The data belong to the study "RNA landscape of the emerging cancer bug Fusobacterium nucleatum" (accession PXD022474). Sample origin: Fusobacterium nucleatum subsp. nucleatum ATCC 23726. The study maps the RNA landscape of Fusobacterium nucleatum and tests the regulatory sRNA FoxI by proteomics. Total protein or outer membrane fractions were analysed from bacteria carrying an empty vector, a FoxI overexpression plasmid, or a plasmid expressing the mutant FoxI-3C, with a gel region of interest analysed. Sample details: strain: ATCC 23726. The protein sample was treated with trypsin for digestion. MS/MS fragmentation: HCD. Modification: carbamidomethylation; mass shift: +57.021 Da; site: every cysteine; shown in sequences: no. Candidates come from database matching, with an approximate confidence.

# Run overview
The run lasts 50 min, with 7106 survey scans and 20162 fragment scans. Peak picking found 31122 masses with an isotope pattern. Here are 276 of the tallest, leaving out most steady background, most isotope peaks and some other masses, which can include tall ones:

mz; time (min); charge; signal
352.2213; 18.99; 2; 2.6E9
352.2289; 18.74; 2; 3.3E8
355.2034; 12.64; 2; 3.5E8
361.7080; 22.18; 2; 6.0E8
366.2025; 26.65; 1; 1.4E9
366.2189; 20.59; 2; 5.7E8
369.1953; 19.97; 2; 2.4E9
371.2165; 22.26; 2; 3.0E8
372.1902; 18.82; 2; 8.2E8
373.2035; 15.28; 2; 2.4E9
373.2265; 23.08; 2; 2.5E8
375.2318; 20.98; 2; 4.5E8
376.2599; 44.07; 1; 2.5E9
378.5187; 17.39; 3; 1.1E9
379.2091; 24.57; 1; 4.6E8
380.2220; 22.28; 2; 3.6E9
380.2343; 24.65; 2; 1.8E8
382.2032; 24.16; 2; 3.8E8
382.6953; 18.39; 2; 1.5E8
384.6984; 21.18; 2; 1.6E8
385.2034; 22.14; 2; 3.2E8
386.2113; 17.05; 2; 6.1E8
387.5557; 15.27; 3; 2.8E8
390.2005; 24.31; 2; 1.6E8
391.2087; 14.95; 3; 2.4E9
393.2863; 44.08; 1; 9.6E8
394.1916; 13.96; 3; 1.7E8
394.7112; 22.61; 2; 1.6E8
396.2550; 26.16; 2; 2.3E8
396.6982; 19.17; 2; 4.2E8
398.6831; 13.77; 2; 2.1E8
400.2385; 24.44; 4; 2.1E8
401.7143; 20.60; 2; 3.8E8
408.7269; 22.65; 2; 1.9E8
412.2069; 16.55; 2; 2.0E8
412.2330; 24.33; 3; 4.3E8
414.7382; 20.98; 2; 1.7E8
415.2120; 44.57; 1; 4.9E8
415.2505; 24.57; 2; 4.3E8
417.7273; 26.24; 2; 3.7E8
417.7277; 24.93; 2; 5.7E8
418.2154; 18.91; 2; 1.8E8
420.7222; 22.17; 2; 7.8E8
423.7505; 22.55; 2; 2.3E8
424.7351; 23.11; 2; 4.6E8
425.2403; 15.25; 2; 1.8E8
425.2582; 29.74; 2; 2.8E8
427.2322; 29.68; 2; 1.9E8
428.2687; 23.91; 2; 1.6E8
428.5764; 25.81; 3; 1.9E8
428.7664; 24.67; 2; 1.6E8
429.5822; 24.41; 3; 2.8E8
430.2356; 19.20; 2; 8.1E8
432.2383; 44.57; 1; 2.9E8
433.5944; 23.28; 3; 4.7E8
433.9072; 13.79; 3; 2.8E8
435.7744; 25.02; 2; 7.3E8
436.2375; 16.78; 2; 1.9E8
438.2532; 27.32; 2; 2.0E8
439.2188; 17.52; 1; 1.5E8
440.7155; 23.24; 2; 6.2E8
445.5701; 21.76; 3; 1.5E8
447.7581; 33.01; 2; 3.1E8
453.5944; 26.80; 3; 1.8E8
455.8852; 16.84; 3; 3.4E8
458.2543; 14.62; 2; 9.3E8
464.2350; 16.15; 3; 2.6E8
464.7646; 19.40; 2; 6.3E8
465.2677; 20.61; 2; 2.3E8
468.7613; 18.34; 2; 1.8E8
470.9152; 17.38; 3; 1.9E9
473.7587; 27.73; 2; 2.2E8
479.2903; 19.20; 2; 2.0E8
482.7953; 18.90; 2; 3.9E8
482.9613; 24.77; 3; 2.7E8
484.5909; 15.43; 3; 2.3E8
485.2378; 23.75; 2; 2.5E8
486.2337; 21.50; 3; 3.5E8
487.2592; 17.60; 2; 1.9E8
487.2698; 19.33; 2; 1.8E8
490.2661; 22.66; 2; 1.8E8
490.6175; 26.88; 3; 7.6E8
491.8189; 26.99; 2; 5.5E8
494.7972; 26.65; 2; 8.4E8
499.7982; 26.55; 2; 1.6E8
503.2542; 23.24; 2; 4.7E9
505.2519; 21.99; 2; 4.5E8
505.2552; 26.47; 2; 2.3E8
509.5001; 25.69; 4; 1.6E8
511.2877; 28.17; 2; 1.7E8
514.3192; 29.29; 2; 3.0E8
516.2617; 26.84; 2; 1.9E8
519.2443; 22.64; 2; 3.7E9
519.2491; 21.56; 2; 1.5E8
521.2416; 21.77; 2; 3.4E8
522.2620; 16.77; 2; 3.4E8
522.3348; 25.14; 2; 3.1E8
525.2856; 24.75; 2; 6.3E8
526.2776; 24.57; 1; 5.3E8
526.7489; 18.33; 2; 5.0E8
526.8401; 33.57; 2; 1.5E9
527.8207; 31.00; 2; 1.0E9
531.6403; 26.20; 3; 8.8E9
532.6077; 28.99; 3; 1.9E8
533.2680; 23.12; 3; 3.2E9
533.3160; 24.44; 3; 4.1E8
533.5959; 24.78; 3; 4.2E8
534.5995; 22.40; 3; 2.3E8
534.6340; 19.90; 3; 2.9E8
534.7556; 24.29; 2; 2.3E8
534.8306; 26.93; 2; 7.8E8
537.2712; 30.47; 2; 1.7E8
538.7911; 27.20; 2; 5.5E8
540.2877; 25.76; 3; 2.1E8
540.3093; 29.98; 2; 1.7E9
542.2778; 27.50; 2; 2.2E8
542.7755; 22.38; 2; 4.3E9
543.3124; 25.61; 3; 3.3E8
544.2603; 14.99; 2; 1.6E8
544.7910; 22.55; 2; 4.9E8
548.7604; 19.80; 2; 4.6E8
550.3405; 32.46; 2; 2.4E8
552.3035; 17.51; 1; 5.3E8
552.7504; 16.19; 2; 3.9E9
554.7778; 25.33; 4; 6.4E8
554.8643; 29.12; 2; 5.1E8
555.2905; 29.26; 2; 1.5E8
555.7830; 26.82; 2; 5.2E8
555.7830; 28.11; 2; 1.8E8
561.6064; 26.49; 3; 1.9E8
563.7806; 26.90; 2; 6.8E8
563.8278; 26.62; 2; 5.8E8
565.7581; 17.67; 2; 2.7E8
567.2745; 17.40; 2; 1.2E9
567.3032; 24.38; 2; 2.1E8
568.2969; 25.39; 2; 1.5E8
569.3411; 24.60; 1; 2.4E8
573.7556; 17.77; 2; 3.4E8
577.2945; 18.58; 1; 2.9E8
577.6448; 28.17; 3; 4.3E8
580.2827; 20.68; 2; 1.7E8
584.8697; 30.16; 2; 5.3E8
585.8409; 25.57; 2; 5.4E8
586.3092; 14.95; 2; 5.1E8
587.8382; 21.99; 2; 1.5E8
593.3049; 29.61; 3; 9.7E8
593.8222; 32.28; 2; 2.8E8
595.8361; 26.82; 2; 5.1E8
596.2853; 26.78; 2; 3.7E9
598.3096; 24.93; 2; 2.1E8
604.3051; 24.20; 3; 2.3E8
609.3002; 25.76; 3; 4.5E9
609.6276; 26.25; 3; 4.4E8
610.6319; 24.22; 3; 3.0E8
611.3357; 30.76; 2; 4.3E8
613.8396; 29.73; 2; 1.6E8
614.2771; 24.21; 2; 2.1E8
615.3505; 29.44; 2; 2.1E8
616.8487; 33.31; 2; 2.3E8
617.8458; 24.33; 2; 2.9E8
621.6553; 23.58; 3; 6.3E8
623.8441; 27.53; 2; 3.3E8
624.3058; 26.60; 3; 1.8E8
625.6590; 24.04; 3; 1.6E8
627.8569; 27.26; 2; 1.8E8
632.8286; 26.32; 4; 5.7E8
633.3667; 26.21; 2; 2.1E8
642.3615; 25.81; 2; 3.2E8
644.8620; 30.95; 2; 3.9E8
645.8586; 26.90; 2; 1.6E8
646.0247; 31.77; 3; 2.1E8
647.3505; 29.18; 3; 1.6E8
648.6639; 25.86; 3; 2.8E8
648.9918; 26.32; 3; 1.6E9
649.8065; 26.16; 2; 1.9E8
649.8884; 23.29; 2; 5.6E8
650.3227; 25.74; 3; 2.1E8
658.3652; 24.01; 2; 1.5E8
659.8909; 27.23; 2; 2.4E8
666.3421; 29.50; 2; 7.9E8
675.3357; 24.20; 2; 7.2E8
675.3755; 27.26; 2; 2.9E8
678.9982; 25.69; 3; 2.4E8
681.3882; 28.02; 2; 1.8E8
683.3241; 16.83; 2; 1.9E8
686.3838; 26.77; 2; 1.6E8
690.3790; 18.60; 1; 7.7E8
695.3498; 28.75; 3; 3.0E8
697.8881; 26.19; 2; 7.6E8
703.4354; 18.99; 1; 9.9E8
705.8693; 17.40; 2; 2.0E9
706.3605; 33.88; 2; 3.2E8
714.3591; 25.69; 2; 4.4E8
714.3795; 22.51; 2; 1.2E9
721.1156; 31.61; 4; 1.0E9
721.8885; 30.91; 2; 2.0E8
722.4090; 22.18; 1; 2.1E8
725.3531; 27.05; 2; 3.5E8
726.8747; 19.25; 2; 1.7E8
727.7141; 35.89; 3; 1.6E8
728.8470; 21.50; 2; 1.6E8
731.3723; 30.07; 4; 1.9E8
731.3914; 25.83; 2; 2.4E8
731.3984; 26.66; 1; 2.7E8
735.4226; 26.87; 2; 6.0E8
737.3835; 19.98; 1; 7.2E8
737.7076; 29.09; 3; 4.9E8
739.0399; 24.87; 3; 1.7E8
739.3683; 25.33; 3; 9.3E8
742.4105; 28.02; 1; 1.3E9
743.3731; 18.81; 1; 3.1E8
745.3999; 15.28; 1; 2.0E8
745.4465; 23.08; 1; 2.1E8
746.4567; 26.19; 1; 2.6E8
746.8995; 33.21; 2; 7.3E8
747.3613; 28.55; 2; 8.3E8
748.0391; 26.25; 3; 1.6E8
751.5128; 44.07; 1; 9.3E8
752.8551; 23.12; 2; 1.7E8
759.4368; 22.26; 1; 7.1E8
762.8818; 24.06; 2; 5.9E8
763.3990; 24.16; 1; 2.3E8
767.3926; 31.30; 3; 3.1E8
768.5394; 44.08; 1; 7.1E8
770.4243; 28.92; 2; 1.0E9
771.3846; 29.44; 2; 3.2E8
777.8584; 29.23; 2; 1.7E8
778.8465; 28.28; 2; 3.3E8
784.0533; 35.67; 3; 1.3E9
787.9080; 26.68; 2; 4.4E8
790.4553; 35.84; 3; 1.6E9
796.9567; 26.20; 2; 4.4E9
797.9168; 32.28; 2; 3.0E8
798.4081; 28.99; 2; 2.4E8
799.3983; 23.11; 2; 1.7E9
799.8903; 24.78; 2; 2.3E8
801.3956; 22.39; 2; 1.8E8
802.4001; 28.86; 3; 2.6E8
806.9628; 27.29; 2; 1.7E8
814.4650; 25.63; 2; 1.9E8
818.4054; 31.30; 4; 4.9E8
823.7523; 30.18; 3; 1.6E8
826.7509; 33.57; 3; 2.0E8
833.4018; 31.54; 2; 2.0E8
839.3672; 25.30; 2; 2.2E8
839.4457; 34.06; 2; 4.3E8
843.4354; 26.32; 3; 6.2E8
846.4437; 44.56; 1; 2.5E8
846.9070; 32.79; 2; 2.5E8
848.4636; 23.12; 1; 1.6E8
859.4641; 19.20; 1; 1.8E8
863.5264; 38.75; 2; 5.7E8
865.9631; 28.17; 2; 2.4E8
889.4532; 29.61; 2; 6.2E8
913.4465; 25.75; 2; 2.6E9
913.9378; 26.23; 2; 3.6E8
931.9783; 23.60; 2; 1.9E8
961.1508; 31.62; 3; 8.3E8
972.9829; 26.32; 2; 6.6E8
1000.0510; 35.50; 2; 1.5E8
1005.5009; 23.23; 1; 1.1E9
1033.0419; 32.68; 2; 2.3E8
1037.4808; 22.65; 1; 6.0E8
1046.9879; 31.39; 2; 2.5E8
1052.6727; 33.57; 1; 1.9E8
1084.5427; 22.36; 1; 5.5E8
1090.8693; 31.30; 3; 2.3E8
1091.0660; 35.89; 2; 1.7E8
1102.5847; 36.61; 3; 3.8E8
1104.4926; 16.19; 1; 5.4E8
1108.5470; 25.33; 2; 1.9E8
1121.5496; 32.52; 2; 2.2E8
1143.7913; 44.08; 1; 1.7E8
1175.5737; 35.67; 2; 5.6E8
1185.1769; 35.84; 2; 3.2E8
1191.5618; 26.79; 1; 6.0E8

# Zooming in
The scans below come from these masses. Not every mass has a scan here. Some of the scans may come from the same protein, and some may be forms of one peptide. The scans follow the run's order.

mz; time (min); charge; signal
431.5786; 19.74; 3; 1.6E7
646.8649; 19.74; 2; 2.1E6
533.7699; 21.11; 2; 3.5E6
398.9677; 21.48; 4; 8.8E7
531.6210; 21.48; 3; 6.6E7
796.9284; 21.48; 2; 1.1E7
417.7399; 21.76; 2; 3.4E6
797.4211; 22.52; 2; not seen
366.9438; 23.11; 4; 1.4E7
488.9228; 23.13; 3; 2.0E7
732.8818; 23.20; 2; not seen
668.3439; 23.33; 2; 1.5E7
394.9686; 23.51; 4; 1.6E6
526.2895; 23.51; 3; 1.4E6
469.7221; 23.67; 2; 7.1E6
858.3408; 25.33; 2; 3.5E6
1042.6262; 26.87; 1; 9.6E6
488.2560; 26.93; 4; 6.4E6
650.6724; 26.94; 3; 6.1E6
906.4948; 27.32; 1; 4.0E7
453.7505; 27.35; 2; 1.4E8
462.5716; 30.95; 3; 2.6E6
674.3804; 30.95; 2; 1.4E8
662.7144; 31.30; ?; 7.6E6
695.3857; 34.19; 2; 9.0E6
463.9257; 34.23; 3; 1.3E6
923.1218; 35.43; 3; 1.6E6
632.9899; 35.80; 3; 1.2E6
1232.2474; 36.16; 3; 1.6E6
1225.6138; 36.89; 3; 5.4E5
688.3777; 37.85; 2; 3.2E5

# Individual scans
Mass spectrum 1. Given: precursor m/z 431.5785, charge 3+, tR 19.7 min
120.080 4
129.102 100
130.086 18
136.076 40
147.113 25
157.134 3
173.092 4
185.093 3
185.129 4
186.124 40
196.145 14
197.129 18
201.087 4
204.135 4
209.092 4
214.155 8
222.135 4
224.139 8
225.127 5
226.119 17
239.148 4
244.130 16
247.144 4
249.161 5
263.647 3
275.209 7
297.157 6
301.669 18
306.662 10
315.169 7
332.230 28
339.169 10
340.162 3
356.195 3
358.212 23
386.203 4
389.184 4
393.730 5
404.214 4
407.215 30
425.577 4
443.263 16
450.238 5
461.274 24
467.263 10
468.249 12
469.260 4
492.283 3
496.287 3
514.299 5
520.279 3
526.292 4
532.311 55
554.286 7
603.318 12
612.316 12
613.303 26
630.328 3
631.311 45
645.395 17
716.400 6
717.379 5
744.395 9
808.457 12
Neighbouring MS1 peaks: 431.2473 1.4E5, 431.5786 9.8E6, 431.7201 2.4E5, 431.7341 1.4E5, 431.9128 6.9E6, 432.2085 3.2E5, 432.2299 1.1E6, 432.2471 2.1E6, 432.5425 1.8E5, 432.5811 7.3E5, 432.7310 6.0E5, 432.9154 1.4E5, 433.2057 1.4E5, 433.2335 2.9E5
Top candidate: QLDKYLAEGKK [0.99]
Source protein: 2-hydroxyglutaryl-CoA dehydratase D-component (hgdB, D5RC19)
Ion assignments: {"129.10": "y1-H2O", "532.31": "y5", "631.31": "b5-NH3", "186.12": "int(GK)", "136.08": "imm(Y)", "332.23": "y3", "147.11": "y1", "461.27": "y4", "130.09": "y1-NH3", "645.40": "y6", "244.13": "int(DK)", "443.26": "y4-H2O", "468.25": "b4-NH3", "808.46": "y7", "467.26": "b4-H2O", "339.17": "b3-H2O", "744.40": "b6-NH3", "224.14": "b2-H2O", "214.16": "a2", "315.17": "int(EGK)", "275.21": "y2", "297.16": "int(EGK-H2O)", "225.13": "b2-NH3", "514.30": "y5-H2O", "201.09": "int(AE)", "526.29": "y9 2+", "173.09": "int(AE-CO)", "222.14": "y4-H2O 2+", "425.58": "precursor-H2O 3+", "386.20": "int(AEGK)", "185.13": "int(LA)", "520.28": "int(LDKY)", "630.33": "b5-H2O", "157.13": "int(LA-CO)"}

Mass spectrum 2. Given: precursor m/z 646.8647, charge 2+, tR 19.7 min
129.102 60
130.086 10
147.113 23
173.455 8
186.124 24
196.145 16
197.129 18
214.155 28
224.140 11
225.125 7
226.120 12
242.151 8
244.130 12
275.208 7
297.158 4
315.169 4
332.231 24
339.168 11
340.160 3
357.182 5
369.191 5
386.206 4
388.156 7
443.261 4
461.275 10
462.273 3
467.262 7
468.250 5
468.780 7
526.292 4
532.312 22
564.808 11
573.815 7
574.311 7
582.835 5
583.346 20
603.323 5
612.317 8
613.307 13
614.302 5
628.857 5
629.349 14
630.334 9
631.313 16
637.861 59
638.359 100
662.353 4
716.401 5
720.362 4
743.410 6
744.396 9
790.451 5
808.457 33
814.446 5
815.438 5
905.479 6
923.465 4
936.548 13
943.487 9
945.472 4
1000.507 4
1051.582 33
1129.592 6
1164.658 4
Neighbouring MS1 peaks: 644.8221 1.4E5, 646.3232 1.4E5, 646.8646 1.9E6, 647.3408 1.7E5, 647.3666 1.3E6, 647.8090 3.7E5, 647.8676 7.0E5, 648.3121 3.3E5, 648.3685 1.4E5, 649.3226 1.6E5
Same neutral mass as scan 1, in a different charge state and at about the same time. Shared peaks include scan 1's y1, y2, y3, y4, y5, y7 and y9 2+.
Top candidate: QLDKYLAEGKK [0.99]
Source protein: 2-hydroxyglutaryl-CoA dehydratase D-component (hgdB, D5RC19)
Ion assignments: {"638.36": "precursor-NH3 2+", "129.10": "y1-H2O", "637.86": "precursor-H2O 2+", "1051.58": "y9", "808.46": "y7", "214.16": "a2", "186.12": "int(GK)", "332.23": "y3", "147.11": "y1", "532.31": "y5", "631.31": "b5-NH3", "936.55": "y8", "244.13": "int(DK)", "339.17": "b3-H2O", "224.14": "b2-H2O", "564.81": "b10-H2O 2+", "130.09": "y1-NH3", "461.28": "y4", "744.40": "b6-NH3", "943.49": "b8-H2O", "630.33": "b5-H2O", "242.15": "b2", "467.26": "b4-H2O", "275.21": "y2", "468.78": "y8 2+", "225.13": "b2-NH3", "573.82": "b10 2+", "743.41": "b6-H2O", "1129.59": "b10-NH3", "814.45": "b7-H2O", "468.25": "b4-NH3", "790.45": "y7-H2O", "357.18": "b3", "582.84": "y10 2+", "815.44": "b7-NH3", "1000.51": "b9-H2O", "315.17": "int(EGK)", "443.26": "y4-H2O", "297.16": "int(EGK-H2O)", "526.29": "y9 2+", "1164.66": "y10", "386.21": "int(AEGK)"}

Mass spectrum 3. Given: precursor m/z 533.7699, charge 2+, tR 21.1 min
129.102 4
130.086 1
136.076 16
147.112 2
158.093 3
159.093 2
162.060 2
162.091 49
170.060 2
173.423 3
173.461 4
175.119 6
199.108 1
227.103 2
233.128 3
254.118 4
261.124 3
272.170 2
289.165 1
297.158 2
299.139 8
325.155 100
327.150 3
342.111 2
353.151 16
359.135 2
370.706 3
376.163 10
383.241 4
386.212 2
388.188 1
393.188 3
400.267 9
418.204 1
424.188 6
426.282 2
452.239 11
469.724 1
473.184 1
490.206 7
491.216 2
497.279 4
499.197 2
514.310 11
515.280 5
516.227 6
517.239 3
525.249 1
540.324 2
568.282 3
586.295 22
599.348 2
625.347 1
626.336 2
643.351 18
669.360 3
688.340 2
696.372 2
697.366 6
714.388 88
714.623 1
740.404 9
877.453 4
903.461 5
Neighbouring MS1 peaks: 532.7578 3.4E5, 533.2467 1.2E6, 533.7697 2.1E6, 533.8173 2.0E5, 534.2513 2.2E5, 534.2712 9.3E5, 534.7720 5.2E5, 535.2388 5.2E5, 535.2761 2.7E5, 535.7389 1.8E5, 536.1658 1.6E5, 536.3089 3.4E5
Top candidate: [+26.0157]-YYAENPRK [0.60]; none of these [0.40]
Source protein: 2-hydroxyglutaryl-CoA dehydratase D-component (hgdB, D5RC19), if the peptide is right
Ion assignments: {"325.16": "a2", "714.39": "y6", "162.09": "a1", "643.35": "y5", "136.08": "imm(Y)", "353.15": "b2", "514.31": "y4", "400.27": "y3", "697.37": "y6-NH3", "424.19": "b3", "877.45": "y7", "383.24": "y3-NH3", "129.10": "y1-H2O", "497.28": "y4-NH3", "147.11": "y1", "696.37": "y6-H2O", "625.35": "y5-H2O", "525.25": "precursor-NH3 2+", "130.09": "y1-NH3"}

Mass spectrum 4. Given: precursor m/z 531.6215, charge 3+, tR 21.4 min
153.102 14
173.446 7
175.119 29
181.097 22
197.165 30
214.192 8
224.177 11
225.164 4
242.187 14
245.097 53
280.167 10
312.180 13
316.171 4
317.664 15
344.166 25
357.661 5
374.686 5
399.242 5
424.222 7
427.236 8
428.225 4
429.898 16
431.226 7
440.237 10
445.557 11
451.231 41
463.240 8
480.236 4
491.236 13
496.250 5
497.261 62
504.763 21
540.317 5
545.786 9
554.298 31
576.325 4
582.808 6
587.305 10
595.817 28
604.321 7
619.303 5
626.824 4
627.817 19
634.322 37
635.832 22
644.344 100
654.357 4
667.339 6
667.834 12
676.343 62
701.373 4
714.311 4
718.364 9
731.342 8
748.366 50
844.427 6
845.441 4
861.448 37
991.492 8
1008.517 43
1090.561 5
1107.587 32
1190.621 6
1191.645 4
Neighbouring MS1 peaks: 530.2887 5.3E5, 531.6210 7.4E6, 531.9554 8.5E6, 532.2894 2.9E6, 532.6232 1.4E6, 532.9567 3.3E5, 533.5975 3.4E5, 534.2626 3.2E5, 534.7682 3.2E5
Top candidate: KIPM[+15.9949]VFLNHGQHR [0.99]
Source protein: 2-hydroxyglutaryl-CoA dehydratase D-component (hgdB, D5RC19)
Ion assignments: {"644.34": "y11-CH4SO 2+", "497.26": "y4", "676.34": "y11 2+", "245.10": "int(PM[+15.9949])", "748.37": "y6", "1008.52": "y8", "451.23": "y11 3+", "861.45": "y7", "634.32": "y5", "1107.59": "y9", "554.30": "y9 2+", "175.12": "y1", "595.82": "y10-CH4SO 2+", "344.17": "int(PM[+15.9949]V)", "504.76": "y8 2+", "627.82": "y10 2+", "317.66": "y5 2+", "242.19": "b2", "312.18": "y2", "491.24": "int(PM[+15.9949]VF)", "667.83": "y11-NH3 2+", "224.18": "b2-H2O", "440.24": "y3", "718.36": "int(PM[+15.9949]VFLN)", "545.79": "y9-NH3 2+", "214.19": "a2", "731.34": "y6-NH3", "991.49": "y8-NH3", "431.23": "y7 2+", "604.32": "int(PM[+15.9949]VFL)", "844.43": "y7-NH3", "1190.62": "y10-CH4SO", "374.69": "y6 2+", "496.25": "y8-NH3 2+", "1090.56": "y9-NH3", "619.30": "y10-NH3 2+", "225.16": "b2-NH3", "480.24": "y4-NH3"}

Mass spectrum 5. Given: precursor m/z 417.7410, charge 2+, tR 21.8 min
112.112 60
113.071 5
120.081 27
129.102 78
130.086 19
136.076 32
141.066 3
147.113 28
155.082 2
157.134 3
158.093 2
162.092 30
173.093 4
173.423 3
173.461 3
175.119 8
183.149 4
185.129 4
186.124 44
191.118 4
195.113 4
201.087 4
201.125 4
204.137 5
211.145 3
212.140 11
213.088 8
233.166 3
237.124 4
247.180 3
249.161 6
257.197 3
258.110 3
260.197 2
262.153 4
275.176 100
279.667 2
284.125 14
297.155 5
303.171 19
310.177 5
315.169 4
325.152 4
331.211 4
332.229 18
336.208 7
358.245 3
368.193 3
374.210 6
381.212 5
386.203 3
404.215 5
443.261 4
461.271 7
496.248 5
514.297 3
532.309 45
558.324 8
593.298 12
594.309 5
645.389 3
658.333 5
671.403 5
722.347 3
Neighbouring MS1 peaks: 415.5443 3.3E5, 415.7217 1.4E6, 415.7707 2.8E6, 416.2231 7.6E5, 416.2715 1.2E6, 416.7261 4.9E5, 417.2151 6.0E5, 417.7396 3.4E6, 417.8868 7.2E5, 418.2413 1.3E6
Compared with scan 1, the neutral mass is about 458.25 Da lighter. The peaks in common include that scan's y1, y3, y4, y5 and y6.
Top candidate: [+26.0157]-YLAEGKK [0.65]; none of these [0.35]
Source protein: 2-hydroxyglutaryl-CoA dehydratase D-component (hgdB, D5RC19), if the peptide is right
Ion assignments: {"275.18": "a2", "129.10": "y1-H2O", "532.31": "y5", "186.12": "int(GK)", "136.08": "imm(Y)", "162.09": "a1", "147.11": "y1", "130.09": "y1-NH3", "303.17": "b2", "332.23": "y3", "461.27": "y4", "374.21": "b3", "297.16": "int(EGK-H2O)", "173.09": "int(AE-CO)", "443.26": "y4-H2O", "201.09": "int(AE)", "315.17": "int(EGK)", "185.13": "int(LA)", "157.13": "int(LA-CO)", "257.20": "y2-H2O", "514.30": "y5-H2O", "258.11": "int(AEG)", "386.20": "int(AEGK)", "645.39": "y6"}

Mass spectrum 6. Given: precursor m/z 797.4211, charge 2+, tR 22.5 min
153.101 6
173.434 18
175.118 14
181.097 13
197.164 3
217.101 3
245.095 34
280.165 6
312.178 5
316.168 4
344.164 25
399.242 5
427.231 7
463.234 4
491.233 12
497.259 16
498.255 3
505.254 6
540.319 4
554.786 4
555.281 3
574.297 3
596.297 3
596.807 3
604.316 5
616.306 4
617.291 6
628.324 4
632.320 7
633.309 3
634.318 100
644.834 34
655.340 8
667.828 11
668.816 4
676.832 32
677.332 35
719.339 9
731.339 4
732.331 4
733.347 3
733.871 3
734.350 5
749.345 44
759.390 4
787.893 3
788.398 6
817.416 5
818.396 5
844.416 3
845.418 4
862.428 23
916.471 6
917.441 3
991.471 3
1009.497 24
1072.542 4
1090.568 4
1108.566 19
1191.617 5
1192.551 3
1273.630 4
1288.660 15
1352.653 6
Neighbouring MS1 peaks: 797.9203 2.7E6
Relative to scan 4, the neutral mass is about 0.98 Da heavier. The peaks in common include scan 4's y1, y2, y4 and y5. Moved by the same mass, divided by the ion's charge: that scan's y6 to 749.35, y7 to 862.43, y8 to 1009.50, y8 2+ to 505.25, y9 to 1108.57.
Top candidate: KIPM[+15.9949]VFLN[+0.9840]HGQHR [0.98]
Source protein: 2-hydroxyglutaryl-CoA dehydratase D-component (hgdB, D5RC19)
Ion assignments: {"634.32": "y5", "749.35": "y6", "677.33": "y11 2+ 13C", "245.10": "int(PM[+15.9949])", "644.83": "y11-CH4SO 2+", "676.83": "y11 2+", "344.16": "int(PM[+15.9949]V)", "1009.50": "y8", "862.43": "y7", "1108.57": "y9", "497.26": "y4", "1288.66": "y11-CH4SO", "175.12": "y1", "491.23": "int(PM[+15.9949]VF)", "719.34": "int(PM[+15.9949]VFLN[+0.9840])", "617.29": "y5-NH3", "505.25": "y8 2+", "1352.65": "y11", "604.32": "int(PM[+15.9949]VFL)", "312.18": "y2", "554.79": "y9 2+", "217.10": "int(PM[+15.9949]-CO)"}

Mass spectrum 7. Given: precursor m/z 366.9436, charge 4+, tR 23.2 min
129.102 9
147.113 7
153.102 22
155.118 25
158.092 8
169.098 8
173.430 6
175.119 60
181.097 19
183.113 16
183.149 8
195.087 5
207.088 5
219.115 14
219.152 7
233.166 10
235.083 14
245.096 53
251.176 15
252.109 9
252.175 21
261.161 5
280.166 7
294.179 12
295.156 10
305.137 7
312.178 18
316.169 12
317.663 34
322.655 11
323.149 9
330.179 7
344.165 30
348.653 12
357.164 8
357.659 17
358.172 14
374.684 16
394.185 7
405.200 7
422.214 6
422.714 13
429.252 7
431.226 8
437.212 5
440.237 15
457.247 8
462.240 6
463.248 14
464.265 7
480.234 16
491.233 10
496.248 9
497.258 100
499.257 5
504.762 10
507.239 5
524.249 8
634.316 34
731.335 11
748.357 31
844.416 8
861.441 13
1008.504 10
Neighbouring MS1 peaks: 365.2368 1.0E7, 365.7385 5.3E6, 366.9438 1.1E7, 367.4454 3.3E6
Compared with scan 4, this peptide measures about 128.10 Da lighter. Shared peaks include that scan's y5, y5 2+, y6, y6 2+, y7, y7 2+, y8 and y8 2+.
Top candidate: IPM[+15.9949]VFLNHGQHR [0.99]
Source protein: 2-hydroxyglutaryl-CoA dehydratase D-component (hgdB, D5RC19)
Ion assignments: {"497.26": "y4", "175.12": "y1", "245.10": "int(PM[+15.9949])", "634.32": "y5", "317.66": "y5 2+", "748.36": "y6", "344.17": "int(PM[+15.9949]V)", "312.18": "y2", "374.68": "y6 2+", "480.23": "y4-NH3", "440.24": "y3", "422.71": "y7-NH3 2+", "861.44": "y7", "294.18": "b3-CH4SO", "731.34": "y6-NH3", "1008.50": "y8", "233.17": "int(FL-CO)", "504.76": "y8 2+", "295.16": "y2-NH3", "491.23": "int(PM[+15.9949]VF)", "323.15": "int(HGQ)", "252.11": "int(NH)", "496.25": "y8-NH3 2+", "457.25": "b4", "431.23": "y7 2+", "844.42": "y7-NH3", "183.15": "a2", "158.09": "y1-NH3", "429.25": "a4", "422.21": "int(LNHG)", "195.09": "int(HG)", "261.16": "int(FL)"}

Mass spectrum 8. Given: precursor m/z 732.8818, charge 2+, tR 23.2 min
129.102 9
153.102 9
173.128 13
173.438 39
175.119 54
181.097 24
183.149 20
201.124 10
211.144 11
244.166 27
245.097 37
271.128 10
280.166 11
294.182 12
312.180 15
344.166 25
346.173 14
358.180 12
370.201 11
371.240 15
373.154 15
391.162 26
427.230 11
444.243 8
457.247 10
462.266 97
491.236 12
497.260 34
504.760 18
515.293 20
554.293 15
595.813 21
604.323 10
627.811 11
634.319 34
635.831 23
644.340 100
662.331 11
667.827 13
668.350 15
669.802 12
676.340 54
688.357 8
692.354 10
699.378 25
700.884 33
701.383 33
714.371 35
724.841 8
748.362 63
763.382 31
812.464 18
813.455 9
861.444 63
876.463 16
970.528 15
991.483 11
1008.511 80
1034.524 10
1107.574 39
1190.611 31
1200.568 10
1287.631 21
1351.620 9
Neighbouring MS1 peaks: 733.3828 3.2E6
The same neutral mass as scan 7, in a different charge state and at about the same time. The peaks in common include scan 7's y1, y2, y4, y5, y6, y7, y8 and y8 2+.
Top candidate: IPM[+15.9949]VFLNHGQHR [0.99]
Source protein: 2-hydroxyglutaryl-CoA dehydratase D-component (hgdB, D5RC19)
Ion assignments: {"644.34": "y11-CH4SO 2+", "1008.51": "y8", "748.36": "y6", "861.44": "y7", "175.12": "y1", "676.34": "y11 2+", "1107.57": "y9", "634.32": "y5", "497.26": "y4", "701.38": "precursor-CH4SO 2+ 13C", "700.88": "precursor-CH4SO 2+", "1190.61": "y10-CH4SO", "344.17": "int(PM[+15.9949]V)", "595.81": "y10-CH4SO 2+", "183.15": "a2", "504.76": "y8 2+", "554.29": "y9 2+", "312.18": "y2", "667.83": "y11-NH3 2+", "294.18": "b3-CH4SO", "358.18": "b3", "491.24": "int(PM[+15.9949]VF)", "991.48": "y8-NH3", "627.81": "y10 2+", "211.14": "b2", "457.25": "b4", "604.32": "b5"}

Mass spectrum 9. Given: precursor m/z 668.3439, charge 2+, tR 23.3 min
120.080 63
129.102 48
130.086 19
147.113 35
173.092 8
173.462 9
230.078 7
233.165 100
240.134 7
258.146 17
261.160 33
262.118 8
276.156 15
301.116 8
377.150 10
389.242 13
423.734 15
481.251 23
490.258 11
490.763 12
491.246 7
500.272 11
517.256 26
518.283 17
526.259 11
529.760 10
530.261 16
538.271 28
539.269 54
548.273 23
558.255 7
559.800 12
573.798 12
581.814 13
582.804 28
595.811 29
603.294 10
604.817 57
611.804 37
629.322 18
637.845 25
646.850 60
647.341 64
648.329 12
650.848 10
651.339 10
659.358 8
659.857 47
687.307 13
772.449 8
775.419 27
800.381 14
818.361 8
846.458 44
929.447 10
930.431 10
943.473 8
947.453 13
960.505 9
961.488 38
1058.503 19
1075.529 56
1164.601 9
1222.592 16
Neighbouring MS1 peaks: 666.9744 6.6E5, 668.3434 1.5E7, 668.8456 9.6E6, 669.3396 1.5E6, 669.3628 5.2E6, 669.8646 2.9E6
Top candidate: IFNN[+0.9840]AKEELEK [0.95]; IFN[+0.9840]NAKEELEK [0.05]
Source protein: 2-hydroxyglutaryl-CoA dehydratase D-component (hgdB, D5RC19)
Ion assignments (best match): {"233.17": "a2", "120.08": "imm(F)", "1075.53": "y9", "129.10": "y1-H2O", "846.46": "y7", "961.49": "y8", "611.80": "y10 2+", "147.11": "y1", "261.16": "b2", "538.27": "y9 2+", "775.42": "y6", "481.25": "y8 2+", "130.09": "y1-NH3", "1058.50": "y9-NH3", "629.32": "y5-H2O", "518.28": "y4", "258.15": "y2-H2O", "1222.59": "y10", "423.73": "y7 2+", "276.16": "y2", "947.45": "b8", "389.24": "y3", "500.27": "y4-H2O", "929.45": "b8-H2O", "930.43": "b8-NH3", "603.29": "y10-NH3 2+", "529.76": "y9-NH3 2+", "943.47": "y8-H2O", "262.12": "int(FN)", "301.12": "int(NN[+0.9840]A)", "230.08": "int(NN[+0.9840])"}

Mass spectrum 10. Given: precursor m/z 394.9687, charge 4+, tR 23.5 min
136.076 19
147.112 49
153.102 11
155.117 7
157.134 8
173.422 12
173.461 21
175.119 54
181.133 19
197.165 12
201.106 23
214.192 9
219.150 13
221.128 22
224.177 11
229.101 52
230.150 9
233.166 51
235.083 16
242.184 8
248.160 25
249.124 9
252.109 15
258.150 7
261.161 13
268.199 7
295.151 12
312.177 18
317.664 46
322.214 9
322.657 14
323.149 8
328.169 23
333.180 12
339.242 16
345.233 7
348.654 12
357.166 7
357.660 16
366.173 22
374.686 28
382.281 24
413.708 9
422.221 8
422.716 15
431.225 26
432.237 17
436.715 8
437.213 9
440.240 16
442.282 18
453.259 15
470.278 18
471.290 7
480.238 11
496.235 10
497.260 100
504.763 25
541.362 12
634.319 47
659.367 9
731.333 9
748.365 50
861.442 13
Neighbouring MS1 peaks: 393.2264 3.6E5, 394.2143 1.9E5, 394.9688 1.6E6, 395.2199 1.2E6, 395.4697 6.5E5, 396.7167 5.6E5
Relative to scan 4, the neutral mass is about 16.00 Da lighter. Shared peaks include that scan's y4, y5, y5 2+, y6, y6 2+, y7, y7 2+ and y8 2+.
Top candidate: KIPMVFLNHGQHR [0.99]
Source protein: 2-hydroxyglutaryl-CoA dehydratase D-component (hgdB, D5RC19)
Ion assignments: {"497.26": "y4", "175.12": "y1", "229.10": "int(PM)", "233.17": "int(FL-CO)", "748.37": "y6", "634.32": "y5", "317.66": "y5 2+", "374.69": "y6 2+", "431.23": "y7 2+", "504.76": "y8 2+", "328.17": "int(PMV)", "201.11": "int(PM-CO)", "366.17": "y6-NH3 2+", "470.28": "b4", "312.18": "y2", "440.24": "y3", "339.24": "b3", "453.26": "b4-NH3", "422.72": "y7-NH3 2+", "252.11": "int(NH)", "261.16": "int(FL)", "861.44": "y7", "295.15": "y2-NH3", "480.24": "y4-NH3", "224.18": "b2-H2O", "322.21": "b3-NH3", "731.33": "y6-NH3", "214.19": "a2", "323.15": "int(HGQ)", "242.18": "b2"}

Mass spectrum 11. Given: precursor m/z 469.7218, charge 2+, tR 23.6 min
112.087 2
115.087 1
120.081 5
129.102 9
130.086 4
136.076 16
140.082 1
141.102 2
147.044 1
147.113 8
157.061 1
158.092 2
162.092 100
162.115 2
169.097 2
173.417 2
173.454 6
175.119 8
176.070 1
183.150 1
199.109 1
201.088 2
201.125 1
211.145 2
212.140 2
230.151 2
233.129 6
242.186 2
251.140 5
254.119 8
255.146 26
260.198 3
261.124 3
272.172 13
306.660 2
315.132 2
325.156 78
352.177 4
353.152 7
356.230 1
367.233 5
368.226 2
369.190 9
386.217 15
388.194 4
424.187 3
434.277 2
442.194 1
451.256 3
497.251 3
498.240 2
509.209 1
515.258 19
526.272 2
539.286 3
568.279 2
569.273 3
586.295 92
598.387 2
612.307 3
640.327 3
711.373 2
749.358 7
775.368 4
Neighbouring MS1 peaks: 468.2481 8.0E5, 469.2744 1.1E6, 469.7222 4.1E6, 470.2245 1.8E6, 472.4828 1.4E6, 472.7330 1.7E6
Top candidate: [+26.0157]-YYAENPR [0.85]; none of these [0.15]
Source protein: 2-hydroxyglutaryl-CoA dehydratase D-component (hgdB, D5RC19)
Ion assignments: {"162.09": "a1", "586.30": "y5", "325.16": "a2", "255.15": "y2-NH3", "515.26": "y4", "136.08": "imm(Y)", "386.22": "y3", "272.17": "y2", "369.19": "y3-NH3", "175.12": "y1", "353.15": "b2", "749.36": "y6", "569.27": "y5-NH3", "424.19": "b3", "497.25": "y4-H2O", "315.13": "int(AEN)", "112.09": "imm(R-NH3)", "158.09": "y1-NH3", "201.09": "int(AE)"}

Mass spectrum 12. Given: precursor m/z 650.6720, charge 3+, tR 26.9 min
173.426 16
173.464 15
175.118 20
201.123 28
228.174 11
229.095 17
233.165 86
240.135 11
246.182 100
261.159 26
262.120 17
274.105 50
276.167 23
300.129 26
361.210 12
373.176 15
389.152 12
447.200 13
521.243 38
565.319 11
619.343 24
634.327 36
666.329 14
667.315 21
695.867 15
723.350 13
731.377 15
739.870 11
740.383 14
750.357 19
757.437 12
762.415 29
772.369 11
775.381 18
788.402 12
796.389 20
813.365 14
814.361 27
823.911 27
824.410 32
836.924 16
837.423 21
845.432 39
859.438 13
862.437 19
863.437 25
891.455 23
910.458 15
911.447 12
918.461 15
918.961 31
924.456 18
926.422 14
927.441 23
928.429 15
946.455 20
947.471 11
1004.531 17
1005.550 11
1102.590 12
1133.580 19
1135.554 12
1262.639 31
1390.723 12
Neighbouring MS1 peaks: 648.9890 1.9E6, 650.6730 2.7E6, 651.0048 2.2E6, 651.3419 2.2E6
Against scan 9, this peptide measures about 614.32 Da heavier. Recurring here: scan 9's b2. Shifted by that mass, divided by the ion's charge: scan 9's y8 2+ to 788.40 (y13 2+ here), y9 2+ to 845.43 (y14 2+ here), y10 2+ to 918.96 (y15 2+ here).
Top candidate: IFNNAKEELEKICDVK [0.99]
Source protein: 2-hydroxyglutaryl-CoA dehydratase D-component (hgdB, D5RC19)
Ion assignments: {"246.18": "y2", "233.17": "a2", "845.43": "y14 2+", "521.24": "y4", "634.33": "y5", "918.96": "y15 2+", "1262.64": "y10", "762.42": "y6", "300.13": "int(NNA)", "261.16": "b2", "891.46": "y7", "837.42": "y14-NH3 2+ 13C", "946.46": "b8", "1133.58": "y9", "1004.53": "y8", "262.12": "int(FN)", "836.92": "y14-NH3 2+", "695.87": "y11 2+", "918.46": "a8", "910.46": "y15-NH3 2+", "731.38": "y12 2+", "447.20": "int(FNNA)", "788.40": "y13 2+", "1390.72": "y11", "361.21": "y3"}

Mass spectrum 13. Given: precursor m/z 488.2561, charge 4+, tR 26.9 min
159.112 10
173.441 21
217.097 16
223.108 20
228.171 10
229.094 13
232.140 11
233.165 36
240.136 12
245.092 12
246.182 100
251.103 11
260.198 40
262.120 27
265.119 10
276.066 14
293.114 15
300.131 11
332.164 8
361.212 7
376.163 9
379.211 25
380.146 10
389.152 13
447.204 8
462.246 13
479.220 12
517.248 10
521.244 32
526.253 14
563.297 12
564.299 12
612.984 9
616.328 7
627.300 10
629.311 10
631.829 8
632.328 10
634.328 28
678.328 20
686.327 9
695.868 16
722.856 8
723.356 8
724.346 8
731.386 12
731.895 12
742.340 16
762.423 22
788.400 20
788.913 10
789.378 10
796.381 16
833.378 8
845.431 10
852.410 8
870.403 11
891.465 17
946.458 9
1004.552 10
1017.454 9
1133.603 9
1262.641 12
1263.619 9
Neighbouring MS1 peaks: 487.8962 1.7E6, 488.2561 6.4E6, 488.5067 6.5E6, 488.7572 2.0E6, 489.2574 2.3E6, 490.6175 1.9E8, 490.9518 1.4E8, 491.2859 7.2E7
Same neutral mass as scan 12, in a different charge state and at about the same time. Shared peaks include that scan's y7, y8, y9, y10, y11 2+, y12 2+, y13 2+ and y14 2+.
Top candidate: IFNNAKEELEKICDVK [0.99]
Source protein: 2-hydroxyglutaryl-CoA dehydratase D-component (hgdB, D5RC19)
Ion assignments: {"246.18": "y2", "233.17": "a2", "521.24": "y4", "634.33": "y5", "762.42": "y6", "788.40": "y13 2+", "891.47": "y7", "695.87": "y11 2+", "389.15": "int(ICD)", "1262.64": "y10", "731.39": "y12 2+", "300.13": "int(NNA)", "517.25": "int(KICD)", "632.33": "y10 2+ 13C", "1004.55": "y8", "228.17": "y2-H2O", "845.43": "y14 2+", "376.16": "int(FNN)", "1133.60": "y9", "946.46": "b8", "612.98": "y15 3+", "631.83": "y10 2+", "447.20": "int(FNNA)", "616.33": "y5-H2O", "361.21": "y3"}

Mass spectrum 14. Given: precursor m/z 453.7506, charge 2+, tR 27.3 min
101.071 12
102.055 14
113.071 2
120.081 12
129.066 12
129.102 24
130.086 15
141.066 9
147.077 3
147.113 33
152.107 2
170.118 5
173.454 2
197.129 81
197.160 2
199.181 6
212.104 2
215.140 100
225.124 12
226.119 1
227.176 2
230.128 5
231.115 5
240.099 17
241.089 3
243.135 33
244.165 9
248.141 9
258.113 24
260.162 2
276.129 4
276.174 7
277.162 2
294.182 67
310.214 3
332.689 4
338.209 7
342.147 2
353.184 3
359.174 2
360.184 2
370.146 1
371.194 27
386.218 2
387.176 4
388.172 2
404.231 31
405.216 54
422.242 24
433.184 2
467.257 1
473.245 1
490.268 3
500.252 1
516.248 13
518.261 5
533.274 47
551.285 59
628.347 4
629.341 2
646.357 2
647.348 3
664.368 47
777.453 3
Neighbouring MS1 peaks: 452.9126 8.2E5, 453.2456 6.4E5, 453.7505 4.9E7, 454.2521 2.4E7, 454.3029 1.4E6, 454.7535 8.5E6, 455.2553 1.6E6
Top candidate: ELLEQFK [0.99]
Source protein: 2-hydroxyglutaryl-CoA dehydratase D-component (hgdB, D5RC19)
Ion assignments: {"215.14": "a2", "294.18": "y2", "551.29": "y4", "405.22": "y3-NH3", "533.27": "y4-H2O", "664.37": "y5", "243.14": "b2", "147.11": "y1", "404.23": "y3-H2O", "371.19": "int(LEQ)", "129.10": "y1-H2O", "422.24": "y3", "130.09": "y1-NH3", "102.06": "a1", "225.12": "b2-H2O", "120.08": "imm(F)", "101.07": "imm(Q)", "276.17": "y2-H2O", "338.21": "b3-H2O", "199.18": "int(LL-CO)", "518.26": "int(LEQF)", "332.69": "y5 2+", "647.35": "y5-NH3", "777.45": "y6", "353.18": "int(LEQ-H2O)", "227.18": "int(LL)", "646.36": "y5-H2O", "467.26": "b4-H2O"}

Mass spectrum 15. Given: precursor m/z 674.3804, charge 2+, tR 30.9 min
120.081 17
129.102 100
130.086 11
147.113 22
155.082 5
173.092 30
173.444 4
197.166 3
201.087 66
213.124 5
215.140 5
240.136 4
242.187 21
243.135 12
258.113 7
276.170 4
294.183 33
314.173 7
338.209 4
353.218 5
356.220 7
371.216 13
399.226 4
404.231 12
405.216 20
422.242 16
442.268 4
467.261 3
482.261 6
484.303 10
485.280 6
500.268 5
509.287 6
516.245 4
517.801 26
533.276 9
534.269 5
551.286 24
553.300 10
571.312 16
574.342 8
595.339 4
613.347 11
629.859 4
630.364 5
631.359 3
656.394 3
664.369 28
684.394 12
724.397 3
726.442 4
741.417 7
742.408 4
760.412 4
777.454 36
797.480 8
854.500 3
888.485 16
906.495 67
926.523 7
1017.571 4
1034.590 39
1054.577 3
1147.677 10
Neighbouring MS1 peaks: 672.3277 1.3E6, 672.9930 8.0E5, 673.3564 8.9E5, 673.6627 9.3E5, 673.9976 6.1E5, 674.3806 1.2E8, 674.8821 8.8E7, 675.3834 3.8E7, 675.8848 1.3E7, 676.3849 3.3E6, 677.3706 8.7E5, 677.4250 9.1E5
Compared with scan 14, the neutral mass is about 441.26 Da heavier. Recurring here: scan 14's y1, y2, y3, y4, y5 and y6. Shifted by that mass: that scan's b2 to 684.39 (b6 here).
Top candidate: AEIKELLEQFK [0.99]
Source protein: 2-hydroxyglutaryl-CoA dehydratase D-component (hgdB, D5RC19)
Ion assignments: {"129.10": "y1-H2O", "906.50": "y7", "201.09": "b2", "1034.59": "y8", "777.45": "y6", "294.18": "y2", "173.09": "a2", "664.37": "y5", "517.80": "y8 2+", "551.29": "y4", "147.11": "y1", "242.19": "int(IK)", "405.22": "y3-NH3", "120.08": "imm(F)", "422.24": "y3", "888.49": "y7-H2O", "571.31": "b5", "404.23": "y3-H2O", "243.14": "int(EI)", "684.39": "b6", "130.09": "y1-NH3", "1147.68": "y9", "553.30": "b5-H2O", "533.28": "y4-H2O", "797.48": "b7", "574.34": "y9 2+", "314.17": "b3", "356.22": "int(ELL)", "926.52": "b8", "509.29": "y8-NH3 2+", "215.14": "int(EI-CO)", "630.36": "y10-H2O 2+ 13C", "276.17": "y2-H2O", "629.86": "y10-H2O 2+", "1017.57": "y8-NH3", "338.21": "int(ELL-H2O)", "442.27": "b4", "1054.58": "b9"}

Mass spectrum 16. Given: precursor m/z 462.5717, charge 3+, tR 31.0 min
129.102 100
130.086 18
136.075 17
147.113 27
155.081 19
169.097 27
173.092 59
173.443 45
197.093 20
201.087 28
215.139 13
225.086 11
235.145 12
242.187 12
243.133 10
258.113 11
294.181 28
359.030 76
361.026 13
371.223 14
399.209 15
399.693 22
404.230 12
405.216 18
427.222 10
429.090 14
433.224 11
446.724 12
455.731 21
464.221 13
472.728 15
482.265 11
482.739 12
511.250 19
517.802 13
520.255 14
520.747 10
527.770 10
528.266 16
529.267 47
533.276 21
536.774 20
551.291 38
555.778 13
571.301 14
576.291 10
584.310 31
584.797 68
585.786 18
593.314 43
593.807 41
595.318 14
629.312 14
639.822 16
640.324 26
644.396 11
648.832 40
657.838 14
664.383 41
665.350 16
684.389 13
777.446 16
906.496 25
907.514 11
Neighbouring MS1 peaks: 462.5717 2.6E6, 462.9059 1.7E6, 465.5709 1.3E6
Compared with scan 15, this peptide measures about 37.95 Da heavier. The peaks in common include that scan's b2, b5, b6, y1 and y2. Moved by the same mass, divided by the ion's charge: scan 15's y8 2+ to 536.77, y9 2+ to 593.31.
Top candidate: AEIKELLEQFK plus a calcium ion in place of two protons (+37.947 Da), site not determined [0.90]
Source protein: 2-hydroxyglutaryl-CoA dehydratase D-component (hgdB, D5RC19)
Ion assignments: {"129.10": "y1-H2O", "584.80": "y9-NH3 2+", "173.09": "a2", "593.31": "y9 2+", "648.83": "y10-H2O 2+", "584.31": "y9-H2O 2+", "294.18": "y2", "201.09": "b2", "147.11": "y1", "399.69": "y6-NH3 2+", "536.77": "y8 2+", "130.09": "y1-NH3", "405.22": "y3-NH3", "528.27": "y8-NH3 2+", "472.73": "y7 2+", "657.84": "y10 2+", "571.30": "b5", "684.39": "b6", "482.74": "b8 2+", "404.23": "y3-H2O", "527.77": "y8-H2O 2+"}

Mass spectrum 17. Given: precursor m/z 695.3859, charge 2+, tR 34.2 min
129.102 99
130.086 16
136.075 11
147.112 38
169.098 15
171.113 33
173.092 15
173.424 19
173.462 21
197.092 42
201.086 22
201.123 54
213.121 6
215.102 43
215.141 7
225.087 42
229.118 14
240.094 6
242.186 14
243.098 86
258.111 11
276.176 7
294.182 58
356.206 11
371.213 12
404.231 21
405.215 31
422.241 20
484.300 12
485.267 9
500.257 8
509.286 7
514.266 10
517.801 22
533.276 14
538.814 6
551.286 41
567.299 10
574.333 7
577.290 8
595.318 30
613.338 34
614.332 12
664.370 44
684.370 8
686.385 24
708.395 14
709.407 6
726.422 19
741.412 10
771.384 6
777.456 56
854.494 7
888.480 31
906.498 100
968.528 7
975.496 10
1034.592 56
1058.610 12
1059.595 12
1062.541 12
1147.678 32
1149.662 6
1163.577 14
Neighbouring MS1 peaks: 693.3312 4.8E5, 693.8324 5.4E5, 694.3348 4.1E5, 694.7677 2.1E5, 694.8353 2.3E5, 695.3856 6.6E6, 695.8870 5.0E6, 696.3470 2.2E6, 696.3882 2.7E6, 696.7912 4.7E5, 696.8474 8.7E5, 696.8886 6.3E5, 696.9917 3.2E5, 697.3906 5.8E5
Relative to scan 15, this peptide measures about 42.01 Da heavier. Shared peaks include scan 15's y3, y4, y5, y6, y7, y8, y8 2+ and y9. Moved by the same mass: scan 15's b2 to 243.10, b8 to 968.53.
Top candidate: [+42.0106]-AEIKELLEQFK [0.99]
Source protein: 2-hydroxyglutaryl-CoA dehydratase D-component (hgdB, D5RC19)
Ion assignments: {"906.50": "y7", "129.10": "y1-H2O", "243.10": "b2", "294.18": "y2", "1034.59": "y8", "777.46": "y6", "664.37": "y5", "215.10": "a2", "225.09": "b2-H2O", "551.29": "y4", "147.11": "y1", "1147.68": "y9", "405.22": "y3-NH3", "888.48": "y7-H2O", "595.32": "b5-H2O", "686.39": "precursor-H2O 2+", "517.80": "y8 2+", "404.23": "y3-H2O", "422.24": "y3", "130.09": "y1-NH3", "242.19": "int(IK)", "533.28": "y4-H2O", "708.40": "b6-H2O", "258.11": "int(EQ)", "968.53": "b8", "509.29": "y8-NH3 2+"}

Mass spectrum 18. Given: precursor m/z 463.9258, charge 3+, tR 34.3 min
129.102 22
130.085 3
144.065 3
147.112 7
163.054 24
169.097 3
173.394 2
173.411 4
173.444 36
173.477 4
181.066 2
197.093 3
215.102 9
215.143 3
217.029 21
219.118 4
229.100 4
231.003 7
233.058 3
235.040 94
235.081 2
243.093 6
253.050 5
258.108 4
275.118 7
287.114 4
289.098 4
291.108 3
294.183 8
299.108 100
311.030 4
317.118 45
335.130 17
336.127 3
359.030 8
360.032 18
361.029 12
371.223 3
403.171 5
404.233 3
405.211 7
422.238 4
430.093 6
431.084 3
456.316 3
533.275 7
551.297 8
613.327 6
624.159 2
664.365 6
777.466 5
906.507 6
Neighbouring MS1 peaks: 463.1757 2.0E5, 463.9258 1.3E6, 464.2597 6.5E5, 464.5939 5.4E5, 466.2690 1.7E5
Same neutral mass as scan 17, in a different charge state and at about the same time. Shared peaks include that scan's b2, y1, y2, y3, y5, y6 and y7.
Top candidate: [+42.0106]-AEIKELLEQFK [0.90]
Source protein: 2-hydroxyglutaryl-CoA dehydratase D-component (hgdB, D5RC19)
Ion assignments: {"129.10": "y1-H2O", "215.10": "a2", "294.18": "y2", "405.21": "y3-NH3", "147.11": "y1", "533.28": "y4-H2O", "906.51": "y7", "243.09": "b2", "613.33": "b5", "664.37": "y5", "777.47": "y6", "422.24": "y3", "130.09": "y1-NH3", "404.23": "y3-H2O"}

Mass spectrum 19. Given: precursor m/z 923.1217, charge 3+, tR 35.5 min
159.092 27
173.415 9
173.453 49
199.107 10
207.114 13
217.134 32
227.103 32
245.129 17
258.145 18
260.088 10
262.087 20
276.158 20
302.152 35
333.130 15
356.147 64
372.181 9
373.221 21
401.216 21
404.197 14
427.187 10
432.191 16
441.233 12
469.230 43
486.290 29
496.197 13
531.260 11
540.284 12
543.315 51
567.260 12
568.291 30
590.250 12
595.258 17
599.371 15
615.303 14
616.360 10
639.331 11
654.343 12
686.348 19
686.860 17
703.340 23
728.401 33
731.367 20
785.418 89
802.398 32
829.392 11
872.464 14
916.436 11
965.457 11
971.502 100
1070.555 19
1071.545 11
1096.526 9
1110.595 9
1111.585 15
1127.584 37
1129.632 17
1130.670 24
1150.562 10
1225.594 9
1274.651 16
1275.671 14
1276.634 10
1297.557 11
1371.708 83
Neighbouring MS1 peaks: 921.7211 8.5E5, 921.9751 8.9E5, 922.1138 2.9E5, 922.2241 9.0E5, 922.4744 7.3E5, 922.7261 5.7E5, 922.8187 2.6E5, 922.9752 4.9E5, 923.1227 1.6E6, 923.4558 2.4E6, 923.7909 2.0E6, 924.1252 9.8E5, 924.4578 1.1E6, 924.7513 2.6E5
Top candidate: YAPEEIVYAGGM[+15.9949]VPFGVWGGQGPIEK [0.99]
Source protein: 2-hydroxyglutaryl-CoA dehydratase D-component (hgdB, D5RC19)
Ion assignments: {"971.50": "y9", "785.42": "y8", "1371.71": "y13", "356.15": "int(PEE)", "543.32": "y5", "469.23": "int(PEEI)", "1127.58": "y11", "302.15": "int(PFG)", "728.40": "y7", "217.13": "int(PF-CO)", "227.10": "int(PE)", "802.40": "b7", "486.29": "y4", "159.09": "imm(W)", "703.34": "b6", "401.22": "int(VPFG)", "262.09": "int(GGM[+15.9949])", "276.16": "y2", "731.37": "int(PEEIVY)", "1070.56": "y10", "686.35": "y13 2+", "258.15": "y2-H2O", "245.13": "int(PF)", "1274.65": "y12", "207.11": "a2", "590.25": "b5", "654.34": "y6-NH3", "1297.56": "b12", "829.39": "y16-NH3 2+", "965.46": "b8", "199.11": "int(PE-CO)", "427.19": "int(APEE)", "1150.56": "b11"}

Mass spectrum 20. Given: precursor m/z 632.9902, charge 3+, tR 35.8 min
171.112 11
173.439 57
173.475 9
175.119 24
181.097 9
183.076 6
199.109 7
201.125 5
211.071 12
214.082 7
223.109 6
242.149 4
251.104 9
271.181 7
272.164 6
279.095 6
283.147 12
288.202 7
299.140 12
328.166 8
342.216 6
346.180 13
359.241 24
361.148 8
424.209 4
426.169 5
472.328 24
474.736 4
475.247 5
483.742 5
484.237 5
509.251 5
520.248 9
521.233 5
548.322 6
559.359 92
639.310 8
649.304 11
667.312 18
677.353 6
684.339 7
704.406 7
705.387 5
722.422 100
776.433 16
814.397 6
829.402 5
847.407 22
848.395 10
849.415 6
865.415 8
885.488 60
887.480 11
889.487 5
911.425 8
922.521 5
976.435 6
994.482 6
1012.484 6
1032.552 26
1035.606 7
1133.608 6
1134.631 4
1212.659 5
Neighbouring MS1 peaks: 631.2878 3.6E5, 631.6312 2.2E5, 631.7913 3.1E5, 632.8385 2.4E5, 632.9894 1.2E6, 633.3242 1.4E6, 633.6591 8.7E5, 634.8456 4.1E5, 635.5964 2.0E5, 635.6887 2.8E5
Top candidate: [+42.0106]-AKDYFPTFYYSLALR [0.80]; none of these [0.20]
Source protein: 2-hydroxyglutaryl-CoA dehydratase D-component (hgdB, D5RC19), if the peptide is right
Ion assignments: {"722.42": "y6", "559.36": "y5", "885.49": "y7", "1032.55": "y8", "359.24": "y3", "472.33": "y4", "175.12": "y1", "847.41": "b7-H2O", "667.31": "b5", "346.18": "int(FPT)", "171.11": "int(PT-CO)", "649.30": "b5-H2O", "848.40": "b7-NH3", "181.10": "int(PT-H2O)", "251.10": "int(YS)", "520.25": "b4", "328.17": "int(FPT-H2O)", "865.42": "b7", "704.41": "y6-H2O", "271.18": "y2-NH3", "288.20": "y2", "199.11": "int(PT)", "1133.61": "y9", "272.16": "int(SLA)", "342.22": "y3-NH3", "1012.48": "b8", "223.11": "int(YS-CO)", "994.48": "b8-H2O", "201.13": "int(SL)", "426.17": "int(DYF)", "1212.66": "y10-H2O", "705.39": "y6-NH3", "424.21": "b7-H2O 2+", "242.15": "b2"}

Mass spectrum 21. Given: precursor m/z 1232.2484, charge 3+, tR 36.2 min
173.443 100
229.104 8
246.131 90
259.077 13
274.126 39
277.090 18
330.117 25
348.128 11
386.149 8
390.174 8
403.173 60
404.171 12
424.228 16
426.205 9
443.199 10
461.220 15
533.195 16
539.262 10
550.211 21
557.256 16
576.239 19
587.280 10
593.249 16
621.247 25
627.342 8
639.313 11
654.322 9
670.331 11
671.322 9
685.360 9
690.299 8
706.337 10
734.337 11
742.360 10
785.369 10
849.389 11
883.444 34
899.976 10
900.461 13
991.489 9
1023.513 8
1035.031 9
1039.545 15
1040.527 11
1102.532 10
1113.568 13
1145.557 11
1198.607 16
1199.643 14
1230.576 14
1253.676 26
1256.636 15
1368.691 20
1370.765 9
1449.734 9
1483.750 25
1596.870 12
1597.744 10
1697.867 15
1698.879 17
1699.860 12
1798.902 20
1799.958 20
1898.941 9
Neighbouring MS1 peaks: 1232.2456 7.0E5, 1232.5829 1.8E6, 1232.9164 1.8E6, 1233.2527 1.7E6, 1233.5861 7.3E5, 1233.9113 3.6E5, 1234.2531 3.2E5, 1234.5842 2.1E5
Top candidate: CLEM[+15.9949]ALDGTLDGLSASM[+15.9949]VTTLDDTLRPFSQNYK [0.90]
Source protein: 2-hydroxyglutaryl-CoA dehydratase D-component (hgdB, D5RC19)
Ion assignments: {"246.13": "a2", "403.17": "b3", "274.13": "b2", "883.44": "y7", "1253.68": "y10", "1483.75": "y12", "621.25": "b5", "330.12": "int(EM[+15.9949]A-H2O)", "550.21": "b4", "1368.69": "y11", "1798.90": "y15", "1698.88": "y14 13C", "424.23": "y3", "593.25": "a5", "1697.87": "y14", "1039.55": "y8", "1113.57": "y20-CH4SO 2+", "1145.56": "y20 2+", "734.34": "b6", "639.31": "y5", "670.33": "b6-CH4SO", "348.13": "int(EM[+15.9949]A)", "899.98": "y15 2+", "706.34": "a6", "742.36": "y12 2+", "627.34": "y10 2+", "390.17": "int(LEM[+15.9949])"}

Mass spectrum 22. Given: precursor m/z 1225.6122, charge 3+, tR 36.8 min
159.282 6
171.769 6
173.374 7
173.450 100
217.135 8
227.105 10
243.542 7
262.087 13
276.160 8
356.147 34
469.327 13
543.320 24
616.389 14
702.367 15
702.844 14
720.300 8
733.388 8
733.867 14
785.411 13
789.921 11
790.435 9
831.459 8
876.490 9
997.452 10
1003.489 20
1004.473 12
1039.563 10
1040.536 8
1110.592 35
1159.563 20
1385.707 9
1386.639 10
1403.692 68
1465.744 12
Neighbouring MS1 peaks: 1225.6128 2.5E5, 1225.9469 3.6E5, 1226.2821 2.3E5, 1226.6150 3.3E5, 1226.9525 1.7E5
Top candidate: KAVGIFPYYAPEEIVYAGGM[+15.9949]VPFGVW[+31.9898]GGQGPIEK [0.40]; none of these [0.60]
Source protein: 2-hydroxyglutaryl-CoA dehydratase D-component (hgdB, D5RC19), if the peptide is right
Ion assignments: {"1403.69": "y13", "1110.59": "b10", "356.15": "int(PEE)", "543.32": "y5", "1159.56": "y11", "1003.49": "y9", "616.39": "b6", "262.09": "int(GGM[+15.9949])", "785.41": "y8", "1465.74": "b13", "789.92": "b14 2+", "227.11": "int(PE)", "1039.56": "b9", "1385.71": "y13-H2O", "876.49": "b8", "276.16": "y2"}

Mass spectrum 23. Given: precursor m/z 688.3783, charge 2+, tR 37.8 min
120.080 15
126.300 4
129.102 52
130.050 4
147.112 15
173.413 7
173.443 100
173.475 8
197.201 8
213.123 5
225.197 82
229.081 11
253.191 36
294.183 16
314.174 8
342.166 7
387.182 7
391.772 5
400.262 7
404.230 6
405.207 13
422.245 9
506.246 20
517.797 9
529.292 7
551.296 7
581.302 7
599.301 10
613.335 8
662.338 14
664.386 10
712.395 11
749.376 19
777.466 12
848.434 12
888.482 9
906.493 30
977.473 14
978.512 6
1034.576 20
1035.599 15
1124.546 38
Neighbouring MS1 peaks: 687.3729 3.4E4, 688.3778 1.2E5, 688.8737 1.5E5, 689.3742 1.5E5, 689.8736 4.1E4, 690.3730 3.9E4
Against scan 15, the neutral mass is about 28.00 Da heavier. Shared peaks include scan 15's y1, y2, y3, y6, y7, y8 and y8 2+. Moved by the same mass: scan 15's b2 to 229.08, b3 to 342.17, b5 to 599.30, b6 to 712.40.
Top candidate: [+27.9949]-AEIKELLEQFK [0.85]; none of these [0.15]
Source protein: 2-hydroxyglutaryl-CoA dehydratase D-component (hgdB, D5RC19)
Ion assignments: {"129.10": "y1-H2O", "906.49": "y7", "1034.58": "y8", "294.18": "y2", "120.08": "imm(F)", "147.11": "y1", "405.21": "y3-NH3", "777.47": "y6", "229.08": "b2", "712.40": "b6", "599.30": "b5", "422.25": "y3", "517.80": "y8 2+", "888.48": "y7-H2O", "314.17": "a3", "581.30": "b5-H2O", "342.17": "b3", "404.23": "b7-H2O 2+"}

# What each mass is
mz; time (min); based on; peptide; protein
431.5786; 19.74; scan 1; QLDKYLAEGKK; hgdB
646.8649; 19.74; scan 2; QLDKYLAEGKK; hgdB
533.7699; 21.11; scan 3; [+26.0157]-YYAENPRK (uncertain); hgdB, if the peptide is right
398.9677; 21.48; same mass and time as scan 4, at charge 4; KIPM[+15.9949]VFLNHGQHR; hgdB
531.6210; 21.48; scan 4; KIPM[+15.9949]VFLNHGQHR; hgdB
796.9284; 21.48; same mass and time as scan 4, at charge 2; KIPM[+15.9949]VFLNHGQHR; hgdB
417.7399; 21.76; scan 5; [+26.0157]-YLAEGKK (uncertain); hgdB, if the peptide is right
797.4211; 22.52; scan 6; KIPM[+15.9949]VFLN[+0.9840]HGQHR; hgdB
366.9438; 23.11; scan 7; IPM[+15.9949]VFLNHGQHR; hgdB
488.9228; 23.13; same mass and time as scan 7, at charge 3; IPM[+15.9949]VFLNHGQHR; hgdB
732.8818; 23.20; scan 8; IPM[+15.9949]VFLNHGQHR; hgdB
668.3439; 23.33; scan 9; IFNN[+0.9840]AKEELEK (site uncertain); hgdB
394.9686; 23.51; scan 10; KIPMVFLNHGQHR; hgdB
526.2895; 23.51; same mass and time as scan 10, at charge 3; KIPMVFLNHGQHR; hgdB
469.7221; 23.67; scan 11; [+26.0157]-YYAENPR; hgdB
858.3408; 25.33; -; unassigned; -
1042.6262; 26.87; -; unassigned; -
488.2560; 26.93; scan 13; IFNNAKEELEKICDVK; hgdB
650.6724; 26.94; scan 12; IFNNAKEELEKICDVK; hgdB
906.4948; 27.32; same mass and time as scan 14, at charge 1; ELLEQFK; hgdB
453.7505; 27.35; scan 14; ELLEQFK; hgdB
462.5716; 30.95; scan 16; AEIKELLEQFK + a calcium ion in place of two protons (+37.947 Da) (site open); hgdB
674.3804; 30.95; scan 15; AEIKELLEQFK; hgdB
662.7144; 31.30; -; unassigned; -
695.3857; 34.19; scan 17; [+42.0106]-AEIKELLEQFK; hgdB
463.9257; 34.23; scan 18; [+42.0106]-AEIKELLEQFK; hgdB
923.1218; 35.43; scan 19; YAPEEIVYAGGM[+15.9949]VPFGVWGGQGPIEK; hgdB
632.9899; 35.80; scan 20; [+42.0106]-AKDYFPTFYYSLALR (uncertain); hgdB, if the peptide is right
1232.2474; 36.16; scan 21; CLEM[+15.9949]ALDGTLDGLSASM[+15.9949]VTTLDDTLRPFSQNYK; hgdB
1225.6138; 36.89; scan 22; KAVGIFPYYAPEEIVYAGGM[+15.9949]VPFGVW[+31.9898]GGQGPIEK (only a guess); hgdB, if the peptide is right
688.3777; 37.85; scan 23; [+27.9949]-AEIKELLEQFK; hgdB

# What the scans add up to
- Scans 1, 2, 4, 6, 7, 8, 9, 10, 11, 12, 13, 14, 15, 16, 17, 18, 19, 21 and 23: 10 peptides of 2-hydroxyglutaryl-CoA dehydratase D-component (hgdB, D5RC19). These scans cover residues 2-19, 21-31, 39-64, 80-112, 118-130 and 142-157 of its 382 residues. Scans 3, 5, 20 and 22 may belong here too.